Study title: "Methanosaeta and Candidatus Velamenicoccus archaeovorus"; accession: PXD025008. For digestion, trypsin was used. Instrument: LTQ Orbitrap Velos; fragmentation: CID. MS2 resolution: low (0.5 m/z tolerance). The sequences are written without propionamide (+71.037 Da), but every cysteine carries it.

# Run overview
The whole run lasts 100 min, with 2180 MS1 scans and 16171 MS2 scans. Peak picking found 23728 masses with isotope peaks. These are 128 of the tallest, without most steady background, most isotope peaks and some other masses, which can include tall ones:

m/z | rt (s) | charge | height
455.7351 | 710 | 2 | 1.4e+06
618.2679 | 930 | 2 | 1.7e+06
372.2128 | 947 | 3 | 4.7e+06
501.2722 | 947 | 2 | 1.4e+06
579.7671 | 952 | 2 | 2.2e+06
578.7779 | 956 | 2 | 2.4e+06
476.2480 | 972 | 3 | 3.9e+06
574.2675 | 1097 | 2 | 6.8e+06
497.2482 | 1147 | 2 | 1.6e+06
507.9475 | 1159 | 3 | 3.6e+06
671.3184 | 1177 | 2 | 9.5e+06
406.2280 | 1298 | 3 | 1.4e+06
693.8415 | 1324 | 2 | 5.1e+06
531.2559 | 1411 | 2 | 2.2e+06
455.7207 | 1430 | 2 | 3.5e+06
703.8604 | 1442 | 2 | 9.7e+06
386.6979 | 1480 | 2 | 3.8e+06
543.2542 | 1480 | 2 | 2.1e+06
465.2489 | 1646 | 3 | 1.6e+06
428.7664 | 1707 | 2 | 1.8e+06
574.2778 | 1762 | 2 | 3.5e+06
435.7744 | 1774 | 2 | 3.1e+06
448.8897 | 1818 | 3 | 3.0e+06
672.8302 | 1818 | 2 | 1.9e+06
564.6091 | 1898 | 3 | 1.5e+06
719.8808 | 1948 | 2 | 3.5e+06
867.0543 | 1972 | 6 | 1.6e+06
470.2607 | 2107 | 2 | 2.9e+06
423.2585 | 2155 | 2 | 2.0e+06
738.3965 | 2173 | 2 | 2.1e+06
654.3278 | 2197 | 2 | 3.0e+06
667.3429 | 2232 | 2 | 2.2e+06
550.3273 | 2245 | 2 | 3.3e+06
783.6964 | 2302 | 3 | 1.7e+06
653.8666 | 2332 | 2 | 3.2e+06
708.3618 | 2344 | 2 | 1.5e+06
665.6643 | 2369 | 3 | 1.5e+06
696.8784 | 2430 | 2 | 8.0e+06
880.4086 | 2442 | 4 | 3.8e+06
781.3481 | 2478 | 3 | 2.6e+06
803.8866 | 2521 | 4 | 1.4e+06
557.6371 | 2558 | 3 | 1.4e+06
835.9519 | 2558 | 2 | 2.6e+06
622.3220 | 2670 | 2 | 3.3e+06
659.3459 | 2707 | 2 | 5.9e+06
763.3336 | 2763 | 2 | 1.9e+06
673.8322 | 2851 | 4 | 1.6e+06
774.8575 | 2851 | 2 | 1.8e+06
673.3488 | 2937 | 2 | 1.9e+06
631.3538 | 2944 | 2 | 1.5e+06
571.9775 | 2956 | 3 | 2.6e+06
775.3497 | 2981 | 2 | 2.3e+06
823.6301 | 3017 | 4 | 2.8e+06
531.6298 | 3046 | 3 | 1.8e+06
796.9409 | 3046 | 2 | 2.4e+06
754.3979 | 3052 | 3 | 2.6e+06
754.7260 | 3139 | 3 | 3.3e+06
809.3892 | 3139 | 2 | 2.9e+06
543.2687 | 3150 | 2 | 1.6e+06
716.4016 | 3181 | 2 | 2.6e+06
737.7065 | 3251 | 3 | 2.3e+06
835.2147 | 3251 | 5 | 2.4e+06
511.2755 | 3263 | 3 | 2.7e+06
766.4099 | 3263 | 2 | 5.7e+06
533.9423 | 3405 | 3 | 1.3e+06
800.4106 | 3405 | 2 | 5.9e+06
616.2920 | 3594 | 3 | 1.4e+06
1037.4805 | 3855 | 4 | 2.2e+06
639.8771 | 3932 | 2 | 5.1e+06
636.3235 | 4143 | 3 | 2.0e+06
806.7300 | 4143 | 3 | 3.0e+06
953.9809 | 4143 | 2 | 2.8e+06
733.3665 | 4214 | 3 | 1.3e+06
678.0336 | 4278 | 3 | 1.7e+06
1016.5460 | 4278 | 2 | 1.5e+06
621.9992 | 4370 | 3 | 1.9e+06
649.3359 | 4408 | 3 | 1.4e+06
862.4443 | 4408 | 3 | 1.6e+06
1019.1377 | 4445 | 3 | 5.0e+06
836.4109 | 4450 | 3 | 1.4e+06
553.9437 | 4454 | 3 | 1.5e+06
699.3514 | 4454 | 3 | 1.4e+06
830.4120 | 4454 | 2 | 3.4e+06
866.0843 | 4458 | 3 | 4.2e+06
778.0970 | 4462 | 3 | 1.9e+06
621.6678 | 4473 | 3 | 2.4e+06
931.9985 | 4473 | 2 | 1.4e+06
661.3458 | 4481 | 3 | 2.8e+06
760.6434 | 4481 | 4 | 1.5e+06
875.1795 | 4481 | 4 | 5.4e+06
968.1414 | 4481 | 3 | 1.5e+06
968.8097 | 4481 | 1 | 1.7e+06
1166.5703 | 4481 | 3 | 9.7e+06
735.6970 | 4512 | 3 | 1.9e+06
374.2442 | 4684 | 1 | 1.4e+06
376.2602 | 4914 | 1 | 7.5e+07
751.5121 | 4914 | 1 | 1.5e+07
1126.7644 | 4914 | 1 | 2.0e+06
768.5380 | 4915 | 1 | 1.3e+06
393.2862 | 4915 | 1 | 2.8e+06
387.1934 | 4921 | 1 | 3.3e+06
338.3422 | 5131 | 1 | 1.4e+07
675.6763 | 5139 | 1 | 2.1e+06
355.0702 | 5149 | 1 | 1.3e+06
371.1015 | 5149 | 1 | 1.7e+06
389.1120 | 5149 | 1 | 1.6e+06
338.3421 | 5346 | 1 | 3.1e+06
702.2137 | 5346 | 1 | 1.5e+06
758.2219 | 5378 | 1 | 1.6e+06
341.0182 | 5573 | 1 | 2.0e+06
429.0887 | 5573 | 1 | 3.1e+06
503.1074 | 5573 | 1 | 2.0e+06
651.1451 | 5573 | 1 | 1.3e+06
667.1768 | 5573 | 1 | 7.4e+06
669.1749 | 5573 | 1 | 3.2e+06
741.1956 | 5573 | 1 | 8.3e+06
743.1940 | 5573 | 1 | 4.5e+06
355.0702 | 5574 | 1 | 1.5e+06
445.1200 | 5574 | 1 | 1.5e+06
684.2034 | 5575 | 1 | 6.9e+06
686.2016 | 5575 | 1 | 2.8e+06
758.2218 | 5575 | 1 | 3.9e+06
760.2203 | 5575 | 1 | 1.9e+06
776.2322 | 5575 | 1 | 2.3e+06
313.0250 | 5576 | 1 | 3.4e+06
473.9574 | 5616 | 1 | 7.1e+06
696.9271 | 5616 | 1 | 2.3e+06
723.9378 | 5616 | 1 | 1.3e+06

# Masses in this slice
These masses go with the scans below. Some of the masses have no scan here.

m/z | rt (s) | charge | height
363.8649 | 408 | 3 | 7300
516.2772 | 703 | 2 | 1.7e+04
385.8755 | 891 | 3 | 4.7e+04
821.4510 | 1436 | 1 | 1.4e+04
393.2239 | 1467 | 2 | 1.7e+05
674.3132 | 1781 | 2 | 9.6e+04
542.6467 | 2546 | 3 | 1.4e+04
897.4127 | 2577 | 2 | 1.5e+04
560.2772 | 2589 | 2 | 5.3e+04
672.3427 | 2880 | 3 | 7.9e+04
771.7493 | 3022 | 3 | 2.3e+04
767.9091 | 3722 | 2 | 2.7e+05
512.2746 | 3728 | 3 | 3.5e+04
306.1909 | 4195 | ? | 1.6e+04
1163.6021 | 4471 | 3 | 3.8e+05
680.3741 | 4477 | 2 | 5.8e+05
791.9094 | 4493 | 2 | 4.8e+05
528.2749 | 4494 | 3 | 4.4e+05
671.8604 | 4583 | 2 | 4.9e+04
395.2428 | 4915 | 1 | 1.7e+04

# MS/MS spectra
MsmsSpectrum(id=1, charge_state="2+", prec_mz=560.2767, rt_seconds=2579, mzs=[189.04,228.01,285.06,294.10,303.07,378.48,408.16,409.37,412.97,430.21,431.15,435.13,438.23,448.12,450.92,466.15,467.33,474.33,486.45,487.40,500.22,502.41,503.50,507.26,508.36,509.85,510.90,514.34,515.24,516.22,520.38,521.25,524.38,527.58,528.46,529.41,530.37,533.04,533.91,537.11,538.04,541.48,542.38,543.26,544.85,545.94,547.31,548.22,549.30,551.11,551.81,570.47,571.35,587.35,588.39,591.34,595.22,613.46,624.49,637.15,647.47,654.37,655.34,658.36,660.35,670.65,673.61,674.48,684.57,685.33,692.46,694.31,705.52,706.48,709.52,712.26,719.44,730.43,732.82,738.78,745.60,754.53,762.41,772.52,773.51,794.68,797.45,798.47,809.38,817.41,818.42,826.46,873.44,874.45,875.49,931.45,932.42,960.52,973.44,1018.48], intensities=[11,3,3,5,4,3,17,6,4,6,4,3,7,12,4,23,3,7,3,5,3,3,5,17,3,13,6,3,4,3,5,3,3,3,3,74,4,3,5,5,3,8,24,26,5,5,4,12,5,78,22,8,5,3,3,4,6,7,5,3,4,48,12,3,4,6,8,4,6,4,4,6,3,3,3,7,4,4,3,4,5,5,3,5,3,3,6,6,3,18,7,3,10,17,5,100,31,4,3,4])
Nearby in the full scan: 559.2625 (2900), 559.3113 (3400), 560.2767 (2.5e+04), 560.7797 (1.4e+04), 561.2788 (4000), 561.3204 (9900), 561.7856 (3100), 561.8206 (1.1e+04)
Assignments: 294.10 -> y2 +FK, 408.16 -> y3 +N, 507.26 -> y4 +V, 654.37 -> y5 +F, 817.41 -> y6 +Y, 874.45 -> y7 +G, 931.45 -> y8 +G, 1018.48 -> y9 +S, 509.85 -> y9 2+, 189.04 -> b2 +TS, 303.07 -> b4 +GG, 466.15 -> b5 +Y, 712.26 -> b7 +FV, 973.44 -> b9 +NF, 228.01 -> b3-H2O, 285.06 -> b4-H2O, 448.12 -> b5-H2O, 595.22 -> b6-H2O, 694.31 -> b7-H2O, 809.38 -> b8-NH3, 551.11 -> prec-H2O 2+, 467.33 -> b5 13C, 508.36 -> y4 13C, 655.34 -> y5 13C, 818.42 -> y6 13C, 875.49 -> y7 13C, 932.42 -> y8 13C
Candidate: TSGGYFVNFK
Confidence: firm, 99%
Close rivals: none close

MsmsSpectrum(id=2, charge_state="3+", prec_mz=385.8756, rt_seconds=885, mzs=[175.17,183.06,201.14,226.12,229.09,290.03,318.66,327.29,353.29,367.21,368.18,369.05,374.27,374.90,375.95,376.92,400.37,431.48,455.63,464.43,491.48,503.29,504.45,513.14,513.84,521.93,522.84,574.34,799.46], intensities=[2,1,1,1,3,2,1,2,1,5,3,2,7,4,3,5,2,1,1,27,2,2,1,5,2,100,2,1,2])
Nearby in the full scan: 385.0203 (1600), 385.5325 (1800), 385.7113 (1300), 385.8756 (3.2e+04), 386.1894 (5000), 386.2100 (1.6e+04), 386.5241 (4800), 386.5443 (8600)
Assignments: 290.03 -> y2 +DR, 574.34 -> y5 +ANV, 799.46 -> y7 +PQ, 464.43 -> y8 2+ +K, 521.93 -> y9 2+ +D, 229.09 -> b2 +ID, 327.29 -> b6 2+
Candidate: IDKPQANVDR
Confidence: firm, 99%
Close rivals: none close

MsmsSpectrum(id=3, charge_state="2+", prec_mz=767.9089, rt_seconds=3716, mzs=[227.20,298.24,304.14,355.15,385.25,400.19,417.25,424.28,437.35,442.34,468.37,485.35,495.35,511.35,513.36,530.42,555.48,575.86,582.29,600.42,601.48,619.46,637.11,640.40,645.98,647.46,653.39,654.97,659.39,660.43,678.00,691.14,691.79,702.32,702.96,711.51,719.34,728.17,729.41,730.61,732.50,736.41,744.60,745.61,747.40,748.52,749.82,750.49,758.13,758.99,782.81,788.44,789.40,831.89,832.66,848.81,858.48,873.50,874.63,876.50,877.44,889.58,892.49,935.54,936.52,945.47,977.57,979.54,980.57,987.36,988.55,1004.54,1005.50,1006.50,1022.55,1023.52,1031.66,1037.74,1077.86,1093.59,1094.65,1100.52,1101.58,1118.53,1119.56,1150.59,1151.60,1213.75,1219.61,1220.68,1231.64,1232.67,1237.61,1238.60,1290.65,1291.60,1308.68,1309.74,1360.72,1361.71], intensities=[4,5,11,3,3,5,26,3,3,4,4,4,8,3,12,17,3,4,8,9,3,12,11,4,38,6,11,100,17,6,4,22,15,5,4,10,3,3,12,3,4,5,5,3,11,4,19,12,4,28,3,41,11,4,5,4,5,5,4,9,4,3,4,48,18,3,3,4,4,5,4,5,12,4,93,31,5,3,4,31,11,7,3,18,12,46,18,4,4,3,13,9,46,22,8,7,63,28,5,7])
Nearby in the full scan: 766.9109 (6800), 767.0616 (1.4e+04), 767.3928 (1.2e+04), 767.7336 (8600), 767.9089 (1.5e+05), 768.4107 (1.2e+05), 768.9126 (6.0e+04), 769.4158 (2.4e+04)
Assignments: 304.14 -> y2 +ER, 417.25 -> y3 +L, 530.42 -> y4 +I, 659.39 -> y5 +E, 788.44 -> y6 +E, 935.54 -> y7 +F, 468.37 -> y7 2+, 1022.55 -> y8 +S, 1093.59 -> y9 +A, 1150.59 -> y10 +G, 575.86 -> y10 2+, 1237.61 -> y11 +S, 619.46 -> y11 2+, 1308.68 -> y12 +A, 654.97 -> y12 2+, 711.51 -> y13 2+ +I, 227.20 -> b2 +LI, 298.24 -> b3 +A, 385.25 -> b4 +S, 442.34 -> b5 +G, 513.36 -> b6 +A, 600.42 -> b7 +S, 747.40 -> b8 +F, 876.50 -> b9 +E, 1005.50 -> b10 +E, 1118.53 -> b11 +I, 1231.64 -> b12 +L, 1360.72 -> b13 +E, 400.19 -> y3-NH3, 1004.54 -> y8-H2O, 1219.61 -> y11-H2O, 1290.65 -> y12-H2O, 645.98 -> y12-H2O 2+, 424.28 -> b5-H2O, 495.35 -> b6-H2O, 582.29 -> b7-H2O, 729.41 -> b8-H2O, 858.48 -> b9-H2O, 1100.52 -> b11-H2O, 1213.75 -> b12-H2O, 485.35 -> a6, 758.99 -> prec-H2O 2+, 601.48 -> b7 13C, 660.43 -> y5 13C, 730.61 -> b8-H2O 13C, 748.52 -> b8 13C, 789.40 -> y6 13C, 877.44 -> b9 13C, 936.52 -> y7 13C, 1006.50 -> b10 13C, 1023.52 -> y8 13C, 1094.65 -> y9 13C, 1101.58 -> b11-H2O 13C, 1119.56 -> b11 13C, 1151.60 -> y10 13C, 1232.67 -> b12 13C, 1238.60 -> y11 13C, 1309.74 -> y12 13C
Candidate: LIASGASFEEILER
Confidence: firm, 99%
Close rivals: none close

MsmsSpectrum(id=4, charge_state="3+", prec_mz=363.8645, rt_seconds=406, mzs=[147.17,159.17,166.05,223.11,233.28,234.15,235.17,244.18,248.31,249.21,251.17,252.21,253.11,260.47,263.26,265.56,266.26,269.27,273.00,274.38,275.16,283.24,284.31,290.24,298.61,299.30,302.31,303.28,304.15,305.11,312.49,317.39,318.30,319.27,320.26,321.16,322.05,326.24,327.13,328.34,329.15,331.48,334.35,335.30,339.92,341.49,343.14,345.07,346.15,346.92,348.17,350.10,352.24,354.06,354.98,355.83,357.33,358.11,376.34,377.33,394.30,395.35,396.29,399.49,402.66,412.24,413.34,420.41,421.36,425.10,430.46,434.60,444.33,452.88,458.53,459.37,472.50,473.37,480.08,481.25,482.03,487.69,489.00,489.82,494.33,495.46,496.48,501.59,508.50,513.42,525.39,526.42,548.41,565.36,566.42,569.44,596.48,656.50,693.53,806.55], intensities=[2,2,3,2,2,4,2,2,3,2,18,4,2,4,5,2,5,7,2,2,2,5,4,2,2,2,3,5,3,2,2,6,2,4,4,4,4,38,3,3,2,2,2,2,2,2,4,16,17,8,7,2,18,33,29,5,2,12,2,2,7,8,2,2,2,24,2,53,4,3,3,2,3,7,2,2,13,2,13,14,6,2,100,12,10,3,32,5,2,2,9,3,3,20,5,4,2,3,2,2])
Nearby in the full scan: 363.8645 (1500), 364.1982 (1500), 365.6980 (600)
Assignments: 412.24 -> y3 +QHK, 525.39 -> y4 +L, 263.26 -> y4 2+, 420.41 -> y7 2+ +DQA, 489.00 -> y8 2+ +H, 326.24 -> y8 3+, 251.17 -> b2 +IH, 494.33 -> b4 +DQ, 565.36 -> b5 +A, 283.24 -> b5 2+, 472.50 -> b8 2+ +LQH, 266.26 -> y2-H2O, 358.11 -> prec-H2O 3+, 413.34 -> y3 13C, 495.46 -> b4 13C, 526.42 -> y4 13C, 566.42 -> b5 13C
Candidate: IHDQALQHK
Confidence: firm, 99%
Close rivals: none close

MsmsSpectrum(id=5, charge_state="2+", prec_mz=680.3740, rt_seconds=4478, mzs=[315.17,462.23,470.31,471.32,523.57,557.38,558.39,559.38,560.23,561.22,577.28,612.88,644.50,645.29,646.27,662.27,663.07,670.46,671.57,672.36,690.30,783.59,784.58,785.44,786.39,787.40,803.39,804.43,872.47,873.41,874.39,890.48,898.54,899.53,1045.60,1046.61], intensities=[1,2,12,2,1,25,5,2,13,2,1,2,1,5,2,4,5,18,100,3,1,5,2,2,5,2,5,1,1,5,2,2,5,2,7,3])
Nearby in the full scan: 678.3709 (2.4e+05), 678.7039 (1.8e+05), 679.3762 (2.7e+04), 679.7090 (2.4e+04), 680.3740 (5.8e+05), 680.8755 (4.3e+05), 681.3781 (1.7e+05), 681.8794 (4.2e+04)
Assignments: 470.31 -> y4, 557.38 -> y5 +S, 670.46 -> y6 +L, 783.59 -> y7 +L, 898.54 -> y8 +D, 1045.60 -> y9 +F, 315.17 -> b2 +QW, 462.23 -> b3 +F, 577.28 -> b4 +D, 690.30 -> b5 +L, 803.39 -> b6 +L, 890.48 -> b7 +S, 560.23 -> b4-NH3, 786.39 -> b6-NH3, 872.47 -> b7-H2O, 873.41 -> b7-NH3, 662.27 -> a5, 671.57 -> prec-H2O 2+, 471.32 -> y4 13C, 558.39 -> y5 13C, 561.22 -> b4-NH3 13C, 784.58 -> y7 13C, 787.40 -> b6-NH3 13C, 804.43 -> b6 13C, 874.39 -> b7-NH3 13C, 899.53 -> y8 13C, 1046.61 -> y9 13C
Candidate: QWFDLLSPVVR
Confidence: firm, 99%
Close rivals: none close

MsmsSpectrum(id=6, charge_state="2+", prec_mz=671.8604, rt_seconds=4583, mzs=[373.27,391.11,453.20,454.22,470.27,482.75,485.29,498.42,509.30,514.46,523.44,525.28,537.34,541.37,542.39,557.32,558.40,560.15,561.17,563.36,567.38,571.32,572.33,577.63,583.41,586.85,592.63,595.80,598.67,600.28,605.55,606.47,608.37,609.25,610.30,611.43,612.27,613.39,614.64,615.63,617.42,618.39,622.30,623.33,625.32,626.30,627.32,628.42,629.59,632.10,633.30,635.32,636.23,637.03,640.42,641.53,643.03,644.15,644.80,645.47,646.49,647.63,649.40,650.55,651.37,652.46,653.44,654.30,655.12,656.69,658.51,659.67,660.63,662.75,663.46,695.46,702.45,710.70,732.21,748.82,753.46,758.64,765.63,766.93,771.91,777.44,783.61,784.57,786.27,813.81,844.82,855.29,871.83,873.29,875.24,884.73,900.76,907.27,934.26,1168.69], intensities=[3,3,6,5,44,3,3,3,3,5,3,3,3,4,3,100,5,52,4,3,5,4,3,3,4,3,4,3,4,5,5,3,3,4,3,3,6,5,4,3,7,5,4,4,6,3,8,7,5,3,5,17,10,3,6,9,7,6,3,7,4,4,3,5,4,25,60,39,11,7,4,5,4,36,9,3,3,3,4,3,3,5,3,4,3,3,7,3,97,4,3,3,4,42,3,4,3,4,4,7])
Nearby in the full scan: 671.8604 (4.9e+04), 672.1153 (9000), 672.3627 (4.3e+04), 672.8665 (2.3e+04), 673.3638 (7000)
Against scan 5, the neutral mass is about 17.03 Da lighter. Shared peaks include that scan's y4 and y5. Moved by the same mass: scan 5's b4 to 560.15, b6 to 786.27, b7 to 873.29.
Assignments: 373.27 -> y3 +VVR, 470.27 -> y4 +P, 557.32 -> y5 +S, 560.15 -> b4, 786.27 -> b6 +LL, 873.29 -> b7 +S, 1168.69 -> b10 +PVV, 652.46 -> y6-H2O, 662.75 -> prec-H2O 2+, 558.40 -> y5 13C, 561.17 -> b4 13C
Candidate: [-17.0265]-QWFDLLSPVVR
Confidence: good, 90%
Close rivals: none close

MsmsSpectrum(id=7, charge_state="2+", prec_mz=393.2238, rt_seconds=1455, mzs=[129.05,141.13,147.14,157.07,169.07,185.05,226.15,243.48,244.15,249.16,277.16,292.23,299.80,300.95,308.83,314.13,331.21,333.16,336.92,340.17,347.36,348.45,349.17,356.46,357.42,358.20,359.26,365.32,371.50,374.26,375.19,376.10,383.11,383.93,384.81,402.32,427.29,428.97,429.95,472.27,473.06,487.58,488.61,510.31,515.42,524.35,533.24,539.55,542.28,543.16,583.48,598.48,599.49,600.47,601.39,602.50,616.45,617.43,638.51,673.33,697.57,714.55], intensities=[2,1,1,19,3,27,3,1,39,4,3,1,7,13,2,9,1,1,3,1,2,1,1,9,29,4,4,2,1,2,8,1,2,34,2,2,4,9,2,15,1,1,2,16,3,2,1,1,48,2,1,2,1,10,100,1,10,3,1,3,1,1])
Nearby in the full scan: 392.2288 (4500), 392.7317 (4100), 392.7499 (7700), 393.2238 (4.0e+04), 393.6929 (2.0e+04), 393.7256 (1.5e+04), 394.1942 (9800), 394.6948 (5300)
Assignments: 244.15 -> y2 +PK, 359.26 -> y3 +D, 472.27 -> y4 +I, 601.39 -> y5 +E, 185.05 -> b2 +AL, 314.13 -> b3 +E, 427.29 -> b4 +I, 542.28 -> b5 +D, 226.15 -> y2-H2O, 524.35 -> b5-H2O, 157.07 -> a2, 383.93 -> prec-H2O 2+, 543.16 -> b5 13C, 602.50 -> y5 13C
Candidate: ALEIDPK
Confidence: firm, 98%
Close rivals: none close

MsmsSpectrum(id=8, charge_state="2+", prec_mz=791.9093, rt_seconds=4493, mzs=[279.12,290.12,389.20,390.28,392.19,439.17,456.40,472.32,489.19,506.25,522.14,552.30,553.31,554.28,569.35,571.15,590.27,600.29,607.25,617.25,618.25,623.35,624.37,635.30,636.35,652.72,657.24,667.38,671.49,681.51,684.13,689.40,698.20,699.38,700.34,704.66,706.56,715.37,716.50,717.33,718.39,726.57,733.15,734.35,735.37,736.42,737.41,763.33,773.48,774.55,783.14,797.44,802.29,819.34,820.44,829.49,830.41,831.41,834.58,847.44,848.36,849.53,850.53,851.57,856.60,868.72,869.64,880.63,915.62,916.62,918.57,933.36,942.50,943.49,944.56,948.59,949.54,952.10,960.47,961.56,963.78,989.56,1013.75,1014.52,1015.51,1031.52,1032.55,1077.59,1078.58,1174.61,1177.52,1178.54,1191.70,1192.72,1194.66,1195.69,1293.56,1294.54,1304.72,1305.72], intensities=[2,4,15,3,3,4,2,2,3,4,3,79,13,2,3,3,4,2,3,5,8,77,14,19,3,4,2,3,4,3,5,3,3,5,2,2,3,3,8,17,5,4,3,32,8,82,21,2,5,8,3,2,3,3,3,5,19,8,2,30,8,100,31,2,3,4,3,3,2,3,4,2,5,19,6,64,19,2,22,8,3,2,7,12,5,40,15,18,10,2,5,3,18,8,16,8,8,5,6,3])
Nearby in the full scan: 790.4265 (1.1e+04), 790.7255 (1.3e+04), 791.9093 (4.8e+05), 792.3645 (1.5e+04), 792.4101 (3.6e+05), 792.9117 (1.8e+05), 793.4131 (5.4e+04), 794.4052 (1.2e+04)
Assignments: 290.12 -> y2 +DR, 389.20 -> y3 +V, 552.30 -> y4 +Y, 623.35 -> y5 +A, 736.42 -> y6 +L, 849.53 -> y7 +I, 948.59 -> y8 +V, 1077.59 -> y9 +E, 1191.70 -> y10 +N, 1304.72 -> y11 +L, 279.12 -> b2 +YD, 392.19 -> b3 +L, 506.25 -> b4 +N, 635.30 -> b5 +E, 734.35 -> b6 +V, 847.44 -> b7 +I, 960.47 -> b8 +L, 1031.52 -> b9 +A, 1194.66 -> b10 +Y, 1174.61 -> y10-NH3, 489.19 -> b4-NH3, 617.25 -> b5-H2O, 618.25 -> b5-NH3, 717.33 -> b6-NH3, 829.49 -> b7-H2O, 830.41 -> b7-NH3, 942.50 -> b8-H2O, 943.49 -> b8-NH3, 1014.52 -> b9-NH3, 1177.52 -> b10-NH3, 607.25 -> a5, 390.28 -> y3 13C, 553.31 -> y4 13C, 624.37 -> y5 13C, 636.35 -> b5 13C, 735.37 -> b6 13C, 737.41 -> y6 13C, 848.36 -> b7 13C, 850.53 -> y7 13C, 944.56 -> b8-NH3 13C, 949.54 -> y8 13C, 961.56 -> b8 13C, 1015.51 -> b9-NH3 13C, 1032.55 -> b9 13C, 1078.58 -> y9 13C, 1178.54 -> b10-NH3 13C, 1192.72 -> y10 13C, 1195.69 -> b10 13C, 1305.72 -> y11 13C
Candidate: YDLNEVILAYVDR
Confidence: firm, 99%
Close rivals: none close

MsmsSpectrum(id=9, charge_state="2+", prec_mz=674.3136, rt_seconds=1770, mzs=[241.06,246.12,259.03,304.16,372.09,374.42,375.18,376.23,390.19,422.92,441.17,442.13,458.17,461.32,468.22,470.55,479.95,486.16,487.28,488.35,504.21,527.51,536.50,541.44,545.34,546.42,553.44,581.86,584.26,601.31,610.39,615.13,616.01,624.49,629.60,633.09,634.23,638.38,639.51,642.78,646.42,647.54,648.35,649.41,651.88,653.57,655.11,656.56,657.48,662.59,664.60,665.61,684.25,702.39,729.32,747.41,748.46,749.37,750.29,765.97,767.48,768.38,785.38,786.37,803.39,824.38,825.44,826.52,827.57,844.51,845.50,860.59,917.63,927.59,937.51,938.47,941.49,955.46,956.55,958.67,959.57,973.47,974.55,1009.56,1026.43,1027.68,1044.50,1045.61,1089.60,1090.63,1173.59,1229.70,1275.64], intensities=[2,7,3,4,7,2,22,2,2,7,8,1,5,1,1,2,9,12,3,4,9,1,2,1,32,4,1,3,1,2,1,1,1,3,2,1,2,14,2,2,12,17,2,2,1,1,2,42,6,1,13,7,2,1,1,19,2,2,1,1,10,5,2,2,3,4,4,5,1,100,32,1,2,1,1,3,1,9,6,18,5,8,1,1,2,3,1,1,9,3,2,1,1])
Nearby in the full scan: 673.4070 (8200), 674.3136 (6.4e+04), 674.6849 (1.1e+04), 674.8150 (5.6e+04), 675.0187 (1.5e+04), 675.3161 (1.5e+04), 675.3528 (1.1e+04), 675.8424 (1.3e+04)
Assignments: 304.16 -> y2 +ER, 375.18 -> y3 +A, 488.35 -> y4 +I, 545.34 -> y5 +G, 646.42 -> y6 +T, 747.41 -> y7 +T, 844.51 -> y8 +P, 422.92 -> y8 2+, 958.67 -> y9 +N, 479.95 -> y9 2+, 1089.60 -> y10 +M, 259.03 -> b2 +EE, 390.19 -> b3 +M, 504.21 -> b4 +N, 803.39 -> b7 +PTT, 973.47 -> b9 +GI, 826.52 -> y8-H2O, 372.09 -> b3-H2O, 486.16 -> b4-H2O, 786.37 -> b7-NH3, 955.46 -> b9-H2O, 1026.43 -> b10-H2O, 376.23 -> y3 13C, 546.42 -> y5 13C, 748.46 -> y7 13C, 827.57 -> y8-H2O 13C, 845.50 -> y8 13C, 959.57 -> y9 13C, 974.55 -> b9 13C, 1090.63 -> y10 13C
Candidate: EEMNPTTGIAER
Confidence: firm, 99%
Close rivals: none close

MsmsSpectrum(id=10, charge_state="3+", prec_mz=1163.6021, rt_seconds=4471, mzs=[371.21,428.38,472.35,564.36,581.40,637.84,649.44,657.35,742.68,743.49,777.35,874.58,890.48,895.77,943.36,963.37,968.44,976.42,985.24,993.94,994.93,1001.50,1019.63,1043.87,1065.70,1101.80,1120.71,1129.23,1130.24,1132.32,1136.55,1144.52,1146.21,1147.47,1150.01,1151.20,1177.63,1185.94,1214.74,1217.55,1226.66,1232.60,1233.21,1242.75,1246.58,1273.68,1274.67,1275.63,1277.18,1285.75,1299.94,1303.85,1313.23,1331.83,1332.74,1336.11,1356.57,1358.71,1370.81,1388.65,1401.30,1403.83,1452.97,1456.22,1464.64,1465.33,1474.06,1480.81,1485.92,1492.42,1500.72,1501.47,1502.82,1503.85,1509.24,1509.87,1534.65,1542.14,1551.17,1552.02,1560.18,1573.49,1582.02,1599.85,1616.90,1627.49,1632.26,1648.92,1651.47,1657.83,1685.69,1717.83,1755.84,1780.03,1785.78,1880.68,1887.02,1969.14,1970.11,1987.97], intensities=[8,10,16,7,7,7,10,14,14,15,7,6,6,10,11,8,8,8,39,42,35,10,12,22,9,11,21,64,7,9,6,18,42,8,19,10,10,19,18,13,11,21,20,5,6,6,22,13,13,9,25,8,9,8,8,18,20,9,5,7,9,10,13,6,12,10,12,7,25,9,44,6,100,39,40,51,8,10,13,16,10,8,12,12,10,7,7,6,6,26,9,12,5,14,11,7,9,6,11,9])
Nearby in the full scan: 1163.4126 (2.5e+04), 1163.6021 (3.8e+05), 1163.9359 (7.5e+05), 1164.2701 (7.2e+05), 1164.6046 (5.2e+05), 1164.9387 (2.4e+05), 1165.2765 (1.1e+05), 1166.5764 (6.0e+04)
Assignments: 371.21 -> y3 +PVR, 472.35 -> y4 +T, 743.49 -> y7 +GTL, 890.48 -> y8 +F, 1019.63 -> y9 +E, 1120.71 -> y10 +T, 1217.55 -> y11 +P, 1274.67 -> y12 +G, 637.84 -> y12 2+, 1331.83 -> y13 +G, 1388.65 -> y14 +G, 1616.90 -> y16 +DL, 1717.83 -> y17 +T, 993.94 -> y20 2+ +PTA, 1043.87 -> y21 2+ +V, 1129.23 -> y23 2+ +GN, 1185.94 -> y24 2+ +L, 1285.75 -> y26 2+ +SI, 1336.11 -> y27 2+ +T, 1464.64 -> y30 2+ +GAE, 1582.02 -> y32 2+ +FS, 1232.60 -> b12, 1403.83 -> b14 +GN, 1502.82 -> b15 +V, 1987.97 -> b20, 1136.55 -> b24 2+, 1452.97 -> b30 2+, 1509.24 -> b31 2+ +L, 1560.18 -> b32 2+ +T, 1657.83 -> b34 2+ +PV, 1001.50 -> y9-H2O, 1370.81 -> y14-H2O, 1969.14 -> y20-H2O, 1233.21 -> y25-H2O 2+, 1214.74 -> b12-H2O, 1226.66 -> b26-H2O 2+, 1500.72 -> b31-H2O 2+, 1648.92 -> b34-H2O 2+, 985.24 -> y20-H2O 2+ or b20-H2O 2+, 1275.63 -> y12 13C, 1503.85 -> b15 13C
Candidate: NIVFSGAETSILGNVPTATDLGGGPTEFGTLTPVR
Confidence: firm, 99%
Close rivals: none close

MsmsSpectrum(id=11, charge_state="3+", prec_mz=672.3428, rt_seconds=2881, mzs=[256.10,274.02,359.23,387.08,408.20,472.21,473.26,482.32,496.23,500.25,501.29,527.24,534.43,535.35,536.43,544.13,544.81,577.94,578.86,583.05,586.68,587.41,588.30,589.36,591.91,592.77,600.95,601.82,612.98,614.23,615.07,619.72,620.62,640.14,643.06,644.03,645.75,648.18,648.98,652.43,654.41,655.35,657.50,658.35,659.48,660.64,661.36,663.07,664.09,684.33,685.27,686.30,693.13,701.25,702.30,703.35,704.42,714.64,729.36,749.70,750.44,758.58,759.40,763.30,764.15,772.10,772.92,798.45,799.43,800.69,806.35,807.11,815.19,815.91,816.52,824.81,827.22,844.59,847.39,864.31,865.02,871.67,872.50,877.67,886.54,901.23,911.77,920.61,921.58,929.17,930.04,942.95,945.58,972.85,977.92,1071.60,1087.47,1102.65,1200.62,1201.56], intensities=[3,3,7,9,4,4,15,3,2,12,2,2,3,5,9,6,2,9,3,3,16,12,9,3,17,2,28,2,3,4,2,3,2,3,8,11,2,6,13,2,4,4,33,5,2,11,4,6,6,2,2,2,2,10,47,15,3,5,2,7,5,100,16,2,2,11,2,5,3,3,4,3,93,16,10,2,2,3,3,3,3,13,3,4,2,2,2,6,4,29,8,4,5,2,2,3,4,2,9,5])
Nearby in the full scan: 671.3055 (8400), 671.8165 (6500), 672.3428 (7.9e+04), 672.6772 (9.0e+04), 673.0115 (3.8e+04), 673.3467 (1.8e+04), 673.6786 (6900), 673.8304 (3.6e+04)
Assignments: 473.26 -> y4, 588.30 -> y5 +D, 702.30 -> y6 +N, 586.68 -> y10 2+, 644.03 -> y11 2+ +D, 758.58 -> y13 2+ +ND, 815.19 -> y14 2+ +I, 871.67 -> y15 2+ +L, 929.17 -> y16 2+ +D, 274.02 -> b3 +ASD, 387.08 -> b4 +L, 500.25 -> b5 +I, 614.23 -> b6 +N, 729.36 -> b7 +D, 1087.47 -> b10 +DRS, 1200.62 -> b11 +L, 600.95 -> b11 2+, 657.50 -> b12 2+ +I, 772.10 -> b14 2+ +ND, 684.33 -> y6-H2O, 685.27 -> y6-NH3, 256.10 -> b3-H2O, 591.91 -> b11-H2O 2+, 648.98 -> y17 3+ or b12-NH3 2+, 701.25 -> y12 2+ or a7, 501.29 -> b5 13C, 589.36 -> y5 13C, 615.07 -> b6 13C, 703.35 -> y6 13C, 1201.56 -> b11 13C
Candidate: ASDLINDDRSLINDGQLR
Confidence: firm, 99%
Close rivals: none close

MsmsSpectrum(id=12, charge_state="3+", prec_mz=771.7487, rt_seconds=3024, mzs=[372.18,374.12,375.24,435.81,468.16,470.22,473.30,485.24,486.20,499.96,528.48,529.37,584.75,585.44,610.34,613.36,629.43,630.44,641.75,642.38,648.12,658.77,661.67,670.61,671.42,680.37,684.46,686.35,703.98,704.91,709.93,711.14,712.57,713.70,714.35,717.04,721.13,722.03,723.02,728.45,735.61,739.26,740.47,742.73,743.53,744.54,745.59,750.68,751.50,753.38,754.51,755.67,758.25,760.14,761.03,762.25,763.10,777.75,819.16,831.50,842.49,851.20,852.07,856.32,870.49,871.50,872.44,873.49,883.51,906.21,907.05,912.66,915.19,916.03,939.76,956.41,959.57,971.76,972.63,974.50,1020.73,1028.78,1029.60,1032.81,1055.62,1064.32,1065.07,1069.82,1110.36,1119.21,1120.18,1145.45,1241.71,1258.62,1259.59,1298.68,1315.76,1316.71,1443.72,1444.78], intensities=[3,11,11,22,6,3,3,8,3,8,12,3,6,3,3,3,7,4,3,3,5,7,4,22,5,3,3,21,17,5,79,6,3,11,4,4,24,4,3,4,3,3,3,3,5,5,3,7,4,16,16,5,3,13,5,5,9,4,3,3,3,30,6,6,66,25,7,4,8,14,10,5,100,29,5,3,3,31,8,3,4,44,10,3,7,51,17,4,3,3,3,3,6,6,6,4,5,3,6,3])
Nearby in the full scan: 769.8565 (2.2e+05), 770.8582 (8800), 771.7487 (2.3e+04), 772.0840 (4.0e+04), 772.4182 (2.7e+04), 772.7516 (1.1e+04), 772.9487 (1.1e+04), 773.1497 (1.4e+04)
Assignments: 629.43 -> y11 2+, 851.20 -> y15 2+, 613.36 -> b6, 1298.68 -> b12, 870.49 -> b16 2+, 906.21 -> b17 2+ +A, 485.24 -> y4-H2O
Candidate: N[+0.9840]PGVMLCVLGLEKDVVAQISR
Confidence: good, 90%
Close rivals: none close

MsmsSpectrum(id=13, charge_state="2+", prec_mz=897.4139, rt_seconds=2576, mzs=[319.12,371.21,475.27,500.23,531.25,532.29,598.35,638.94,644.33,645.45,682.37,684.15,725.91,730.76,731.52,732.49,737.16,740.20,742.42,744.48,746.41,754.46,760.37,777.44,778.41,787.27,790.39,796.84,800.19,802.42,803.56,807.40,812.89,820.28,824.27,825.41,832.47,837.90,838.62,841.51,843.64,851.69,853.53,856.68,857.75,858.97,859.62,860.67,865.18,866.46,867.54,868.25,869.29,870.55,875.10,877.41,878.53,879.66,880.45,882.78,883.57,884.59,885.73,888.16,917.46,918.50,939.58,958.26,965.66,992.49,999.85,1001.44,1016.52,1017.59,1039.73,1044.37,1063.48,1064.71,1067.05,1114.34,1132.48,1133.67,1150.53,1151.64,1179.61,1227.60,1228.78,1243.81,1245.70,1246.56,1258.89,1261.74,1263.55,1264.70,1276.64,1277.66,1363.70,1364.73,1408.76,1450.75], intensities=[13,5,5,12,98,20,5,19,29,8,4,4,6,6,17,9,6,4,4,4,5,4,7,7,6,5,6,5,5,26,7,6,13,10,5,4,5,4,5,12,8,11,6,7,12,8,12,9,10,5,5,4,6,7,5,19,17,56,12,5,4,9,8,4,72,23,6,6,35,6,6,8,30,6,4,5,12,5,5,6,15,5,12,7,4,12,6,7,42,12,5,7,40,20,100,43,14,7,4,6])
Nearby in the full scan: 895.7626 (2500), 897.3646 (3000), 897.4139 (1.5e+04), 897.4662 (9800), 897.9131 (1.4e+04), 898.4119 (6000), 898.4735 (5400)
Assignments: 319.12 -> y3 +GSR, 531.25 -> y5 +PD, 644.33 -> y6 +L, 731.52 -> y7 +S, 802.42 -> y8 +A, 917.46 -> y9 +D, 1016.52 -> y10 +V, 1179.61 -> y11 +Y, 1276.64 -> y12 +P, 638.94 -> y12 2+, 1363.70 -> y13 +S, 682.37 -> y13 2+, 1450.75 -> y14 +S, 725.91 -> y14 2+, 790.39 -> y15 2+ +E, 877.41 -> b8, 992.49 -> b9 +D, 1063.48 -> b10 +A, 1150.53 -> b11 +S, 1263.55 -> b12 +L, 500.23 -> b5-H2O, 760.37 -> b7-H2O, 1132.48 -> b11-H2O, 532.29 -> y5 13C, 645.45 -> y6 13C, 732.49 -> y7 13C, 803.56 -> y8 13C, 918.50 -> y9 13C, 1017.59 -> y10 13C, 1133.67 -> b11-H2O 13C, 1151.64 -> b11 13C, 1264.70 -> b12 13C, 1277.66 -> y12 13C, 1364.73 -> y13 13C
Candidate: VDESSPYVDASLPDGSR
Confidence: firm, 99%
Close rivals: none close

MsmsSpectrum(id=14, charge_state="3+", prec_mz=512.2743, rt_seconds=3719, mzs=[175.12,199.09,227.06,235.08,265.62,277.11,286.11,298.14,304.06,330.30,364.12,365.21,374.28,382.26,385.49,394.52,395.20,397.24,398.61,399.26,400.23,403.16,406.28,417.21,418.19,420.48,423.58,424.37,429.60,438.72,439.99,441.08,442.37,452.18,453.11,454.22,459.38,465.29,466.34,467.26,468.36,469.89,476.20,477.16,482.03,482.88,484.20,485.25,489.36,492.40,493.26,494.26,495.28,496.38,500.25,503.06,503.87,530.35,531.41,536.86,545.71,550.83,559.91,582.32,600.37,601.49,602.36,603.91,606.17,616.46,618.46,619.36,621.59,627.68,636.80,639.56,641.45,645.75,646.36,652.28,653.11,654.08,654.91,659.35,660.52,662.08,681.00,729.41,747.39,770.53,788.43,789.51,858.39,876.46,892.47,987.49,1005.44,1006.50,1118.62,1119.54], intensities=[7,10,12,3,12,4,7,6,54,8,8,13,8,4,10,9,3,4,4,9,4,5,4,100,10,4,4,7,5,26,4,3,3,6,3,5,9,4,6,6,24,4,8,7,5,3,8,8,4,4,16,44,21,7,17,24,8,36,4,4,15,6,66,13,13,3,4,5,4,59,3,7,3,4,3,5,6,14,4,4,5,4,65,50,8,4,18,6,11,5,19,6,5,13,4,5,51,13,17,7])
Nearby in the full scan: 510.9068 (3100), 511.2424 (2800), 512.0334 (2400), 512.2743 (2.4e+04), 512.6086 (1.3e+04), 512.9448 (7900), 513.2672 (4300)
Same neutral mass as scan 3, at another charge and at about the same time. The peaks in common include that scan's y2, y3, y4, y5, y6, y7 2+, y11 2+ and y12 2+.
Assignments: 175.12 -> y1 +R, 304.06 -> y2 +E, 417.21 -> y3 +L, 530.35 -> y4 +I, 265.62 -> y4 2+, 659.35 -> y5 +E, 330.30 -> y5 2+, 788.43 -> y6 +E, 468.36 -> y7 2+ +F, 619.36 -> y11 2+, 654.91 -> y12 2+ +A, 227.06 -> b2 +LI, 298.14 -> b3 +A, 442.37 -> b5 +SG, 600.37 -> b7 +AS, 747.39 -> b8 +F, 374.28 -> b8 2+, 876.46 -> b9 +E, 438.72 -> b9 2+, 1005.44 -> b10 +E, 1118.62 -> b11 +I, 559.91 -> b11 2+, 616.46 -> b12 2+ +L, 681.00 -> b13 2+ +E, 399.26 -> y3-H2O, 459.38 -> y7-H2O 2+, 582.32 -> b7-H2O, 729.41 -> b8-H2O, 365.21 -> b8-H2O 2+, 987.49 -> b10-H2O, 494.26 -> b10-H2O 2+, 418.19 -> y3 13C, 531.41 -> y4 13C, 601.49 -> b7 13C, 660.52 -> y5 13C, 789.51 -> y6 13C, 1006.50 -> b10 13C, 1119.54 -> b11 13C
Candidate: LIASGASFEEILER
Confidence: firm, 99%
Close rivals: none close

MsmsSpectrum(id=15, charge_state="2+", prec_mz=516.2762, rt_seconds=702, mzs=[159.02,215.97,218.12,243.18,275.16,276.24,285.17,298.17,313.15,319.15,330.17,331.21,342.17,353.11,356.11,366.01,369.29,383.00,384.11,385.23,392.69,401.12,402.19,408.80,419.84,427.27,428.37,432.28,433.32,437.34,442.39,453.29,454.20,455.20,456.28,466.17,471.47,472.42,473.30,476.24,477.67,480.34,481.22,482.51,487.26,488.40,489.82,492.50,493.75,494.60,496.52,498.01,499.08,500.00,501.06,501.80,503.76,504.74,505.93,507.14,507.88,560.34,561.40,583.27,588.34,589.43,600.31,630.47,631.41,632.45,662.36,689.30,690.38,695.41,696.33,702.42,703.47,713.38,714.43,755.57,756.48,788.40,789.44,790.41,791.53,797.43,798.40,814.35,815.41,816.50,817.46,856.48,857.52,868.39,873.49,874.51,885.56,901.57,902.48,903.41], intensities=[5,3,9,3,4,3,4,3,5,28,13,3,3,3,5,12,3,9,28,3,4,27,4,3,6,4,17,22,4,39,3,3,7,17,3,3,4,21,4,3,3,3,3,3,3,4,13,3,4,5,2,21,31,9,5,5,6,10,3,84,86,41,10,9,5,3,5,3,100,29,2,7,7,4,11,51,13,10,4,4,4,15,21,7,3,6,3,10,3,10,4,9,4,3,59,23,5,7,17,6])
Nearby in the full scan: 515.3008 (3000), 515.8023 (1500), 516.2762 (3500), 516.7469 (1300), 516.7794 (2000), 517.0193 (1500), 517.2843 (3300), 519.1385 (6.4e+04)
Assignments: 218.12 -> y2 +AK, 319.15 -> y3 +T, 432.28 -> y4 +I, 560.34 -> y5 +Q, 631.41 -> y6 +A, 702.42 -> y7 +A, 816.50 -> y8 +N, 873.49 -> y9 +G, 437.34 -> y9 2+, 159.02 -> b2 +SA, 330.17 -> b4 +GN, 401.12 -> b5 +A, 600.31 -> b7 +AQ, 713.38 -> b8 +I, 814.35 -> b9 +T, 856.48 -> y9-NH3, 428.37 -> y9-H2O 2+, 313.15 -> b4-NH3, 384.11 -> b5-NH3, 454.20 -> b6-H2O, 455.20 -> b6-NH3, 583.27 -> b7-NH3, 695.41 -> b8-H2O, 696.33 -> b8-NH3, 797.43 -> b9-NH3, 868.39 -> b10-NH3, 507.14 -> prec-H2O 2+, 385.23 -> b5-NH3 13C, 402.19 -> b5 13C, 433.32 -> y4 13C, 456.28 -> b6-NH3 13C, 561.40 -> y5 13C, 632.45 -> y6 13C, 703.47 -> y7 13C, 714.43 -> b8 13C, 815.41 -> b9 13C, 817.46 -> y8 13C, 857.52 -> y9-NH3 13C, 874.51 -> y9 13C
Candidate: SAGNAAQITAK
Confidence: firm, 99%
Close rivals: none close

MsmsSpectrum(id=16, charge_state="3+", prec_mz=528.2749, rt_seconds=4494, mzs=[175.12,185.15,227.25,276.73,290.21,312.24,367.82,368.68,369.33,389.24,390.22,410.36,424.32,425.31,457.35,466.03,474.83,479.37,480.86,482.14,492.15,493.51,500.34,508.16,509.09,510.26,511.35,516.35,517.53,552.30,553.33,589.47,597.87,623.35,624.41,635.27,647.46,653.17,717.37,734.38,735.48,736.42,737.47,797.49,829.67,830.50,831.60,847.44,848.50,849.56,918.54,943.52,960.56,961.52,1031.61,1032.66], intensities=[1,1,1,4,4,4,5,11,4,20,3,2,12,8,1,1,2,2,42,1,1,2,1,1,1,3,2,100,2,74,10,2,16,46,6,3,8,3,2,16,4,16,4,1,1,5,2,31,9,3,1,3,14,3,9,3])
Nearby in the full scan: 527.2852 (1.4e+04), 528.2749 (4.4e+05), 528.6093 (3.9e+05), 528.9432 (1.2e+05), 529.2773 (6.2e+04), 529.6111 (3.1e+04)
Same neutral mass as scan 8, in a different charge state and at about the same time. Recurring here: scan 8's b7, b8, b9, y2, y3, y4, y5 and y6.
Assignments: 290.21 -> y2 +DR, 389.24 -> y3 +V, 552.30 -> y4 +Y, 276.73 -> y4 2+, 623.35 -> y5 +A, 312.24 -> y5 2+, 736.42 -> y6 +L, 368.68 -> y6 2+, 653.17 -> y11 2+, 635.27 -> b5, 734.38 -> b6 +V, 367.82 -> b6 2+, 847.44 -> b7 +I, 424.32 -> b7 2+, 960.56 -> b8 +L, 480.86 -> b8 2+, 1031.61 -> b9 +A, 516.35 -> b9 2+, 597.87 -> b10 2+ +Y, 647.46 -> b11 2+ +V, 830.50 -> b7-NH3, 943.52 -> b8-NH3, 390.22 -> y3 13C, 553.33 -> y4 13C, 624.41 -> y5 13C, 735.48 -> b6 13C, 737.47 -> y6 13C, 831.60 -> b7-NH3 13C, 848.50 -> b7 13C, 961.52 -> b8 13C, 1032.66 -> b9 13C
Candidate: YDLNEVILAYVDR
Confidence: firm, 99%
Close rivals: none close

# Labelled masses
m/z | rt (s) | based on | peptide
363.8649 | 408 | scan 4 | IHDQALQHK
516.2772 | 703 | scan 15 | SAGNAAQITAK
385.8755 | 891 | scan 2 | IDKPQANVDR
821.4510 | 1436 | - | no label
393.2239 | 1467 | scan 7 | ALEIDPK
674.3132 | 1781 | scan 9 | EEMNPTTGIAER
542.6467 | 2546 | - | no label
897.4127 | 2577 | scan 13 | VDESSPYVDASLPDGSR
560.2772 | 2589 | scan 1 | TSGGYFVNFK
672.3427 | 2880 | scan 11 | ASDLINDDRSLINDGQLR
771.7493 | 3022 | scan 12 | N[+0.9840]PGVMLCVLGLEKDVVAQISR
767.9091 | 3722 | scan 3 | LIASGASFEEILER
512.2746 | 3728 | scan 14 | LIASGASFEEILER
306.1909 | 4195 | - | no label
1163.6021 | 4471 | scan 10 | NIVFSGAETSILGNVPTATDLGGGPTEFGTLTPVR
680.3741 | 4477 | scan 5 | QWFDLLSPVVR
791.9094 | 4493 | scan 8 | YDLNEVILAYVDR
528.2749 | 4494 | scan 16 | YDLNEVILAYVDR
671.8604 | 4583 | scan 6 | [-17.0265]-QWFDLLSPVVR
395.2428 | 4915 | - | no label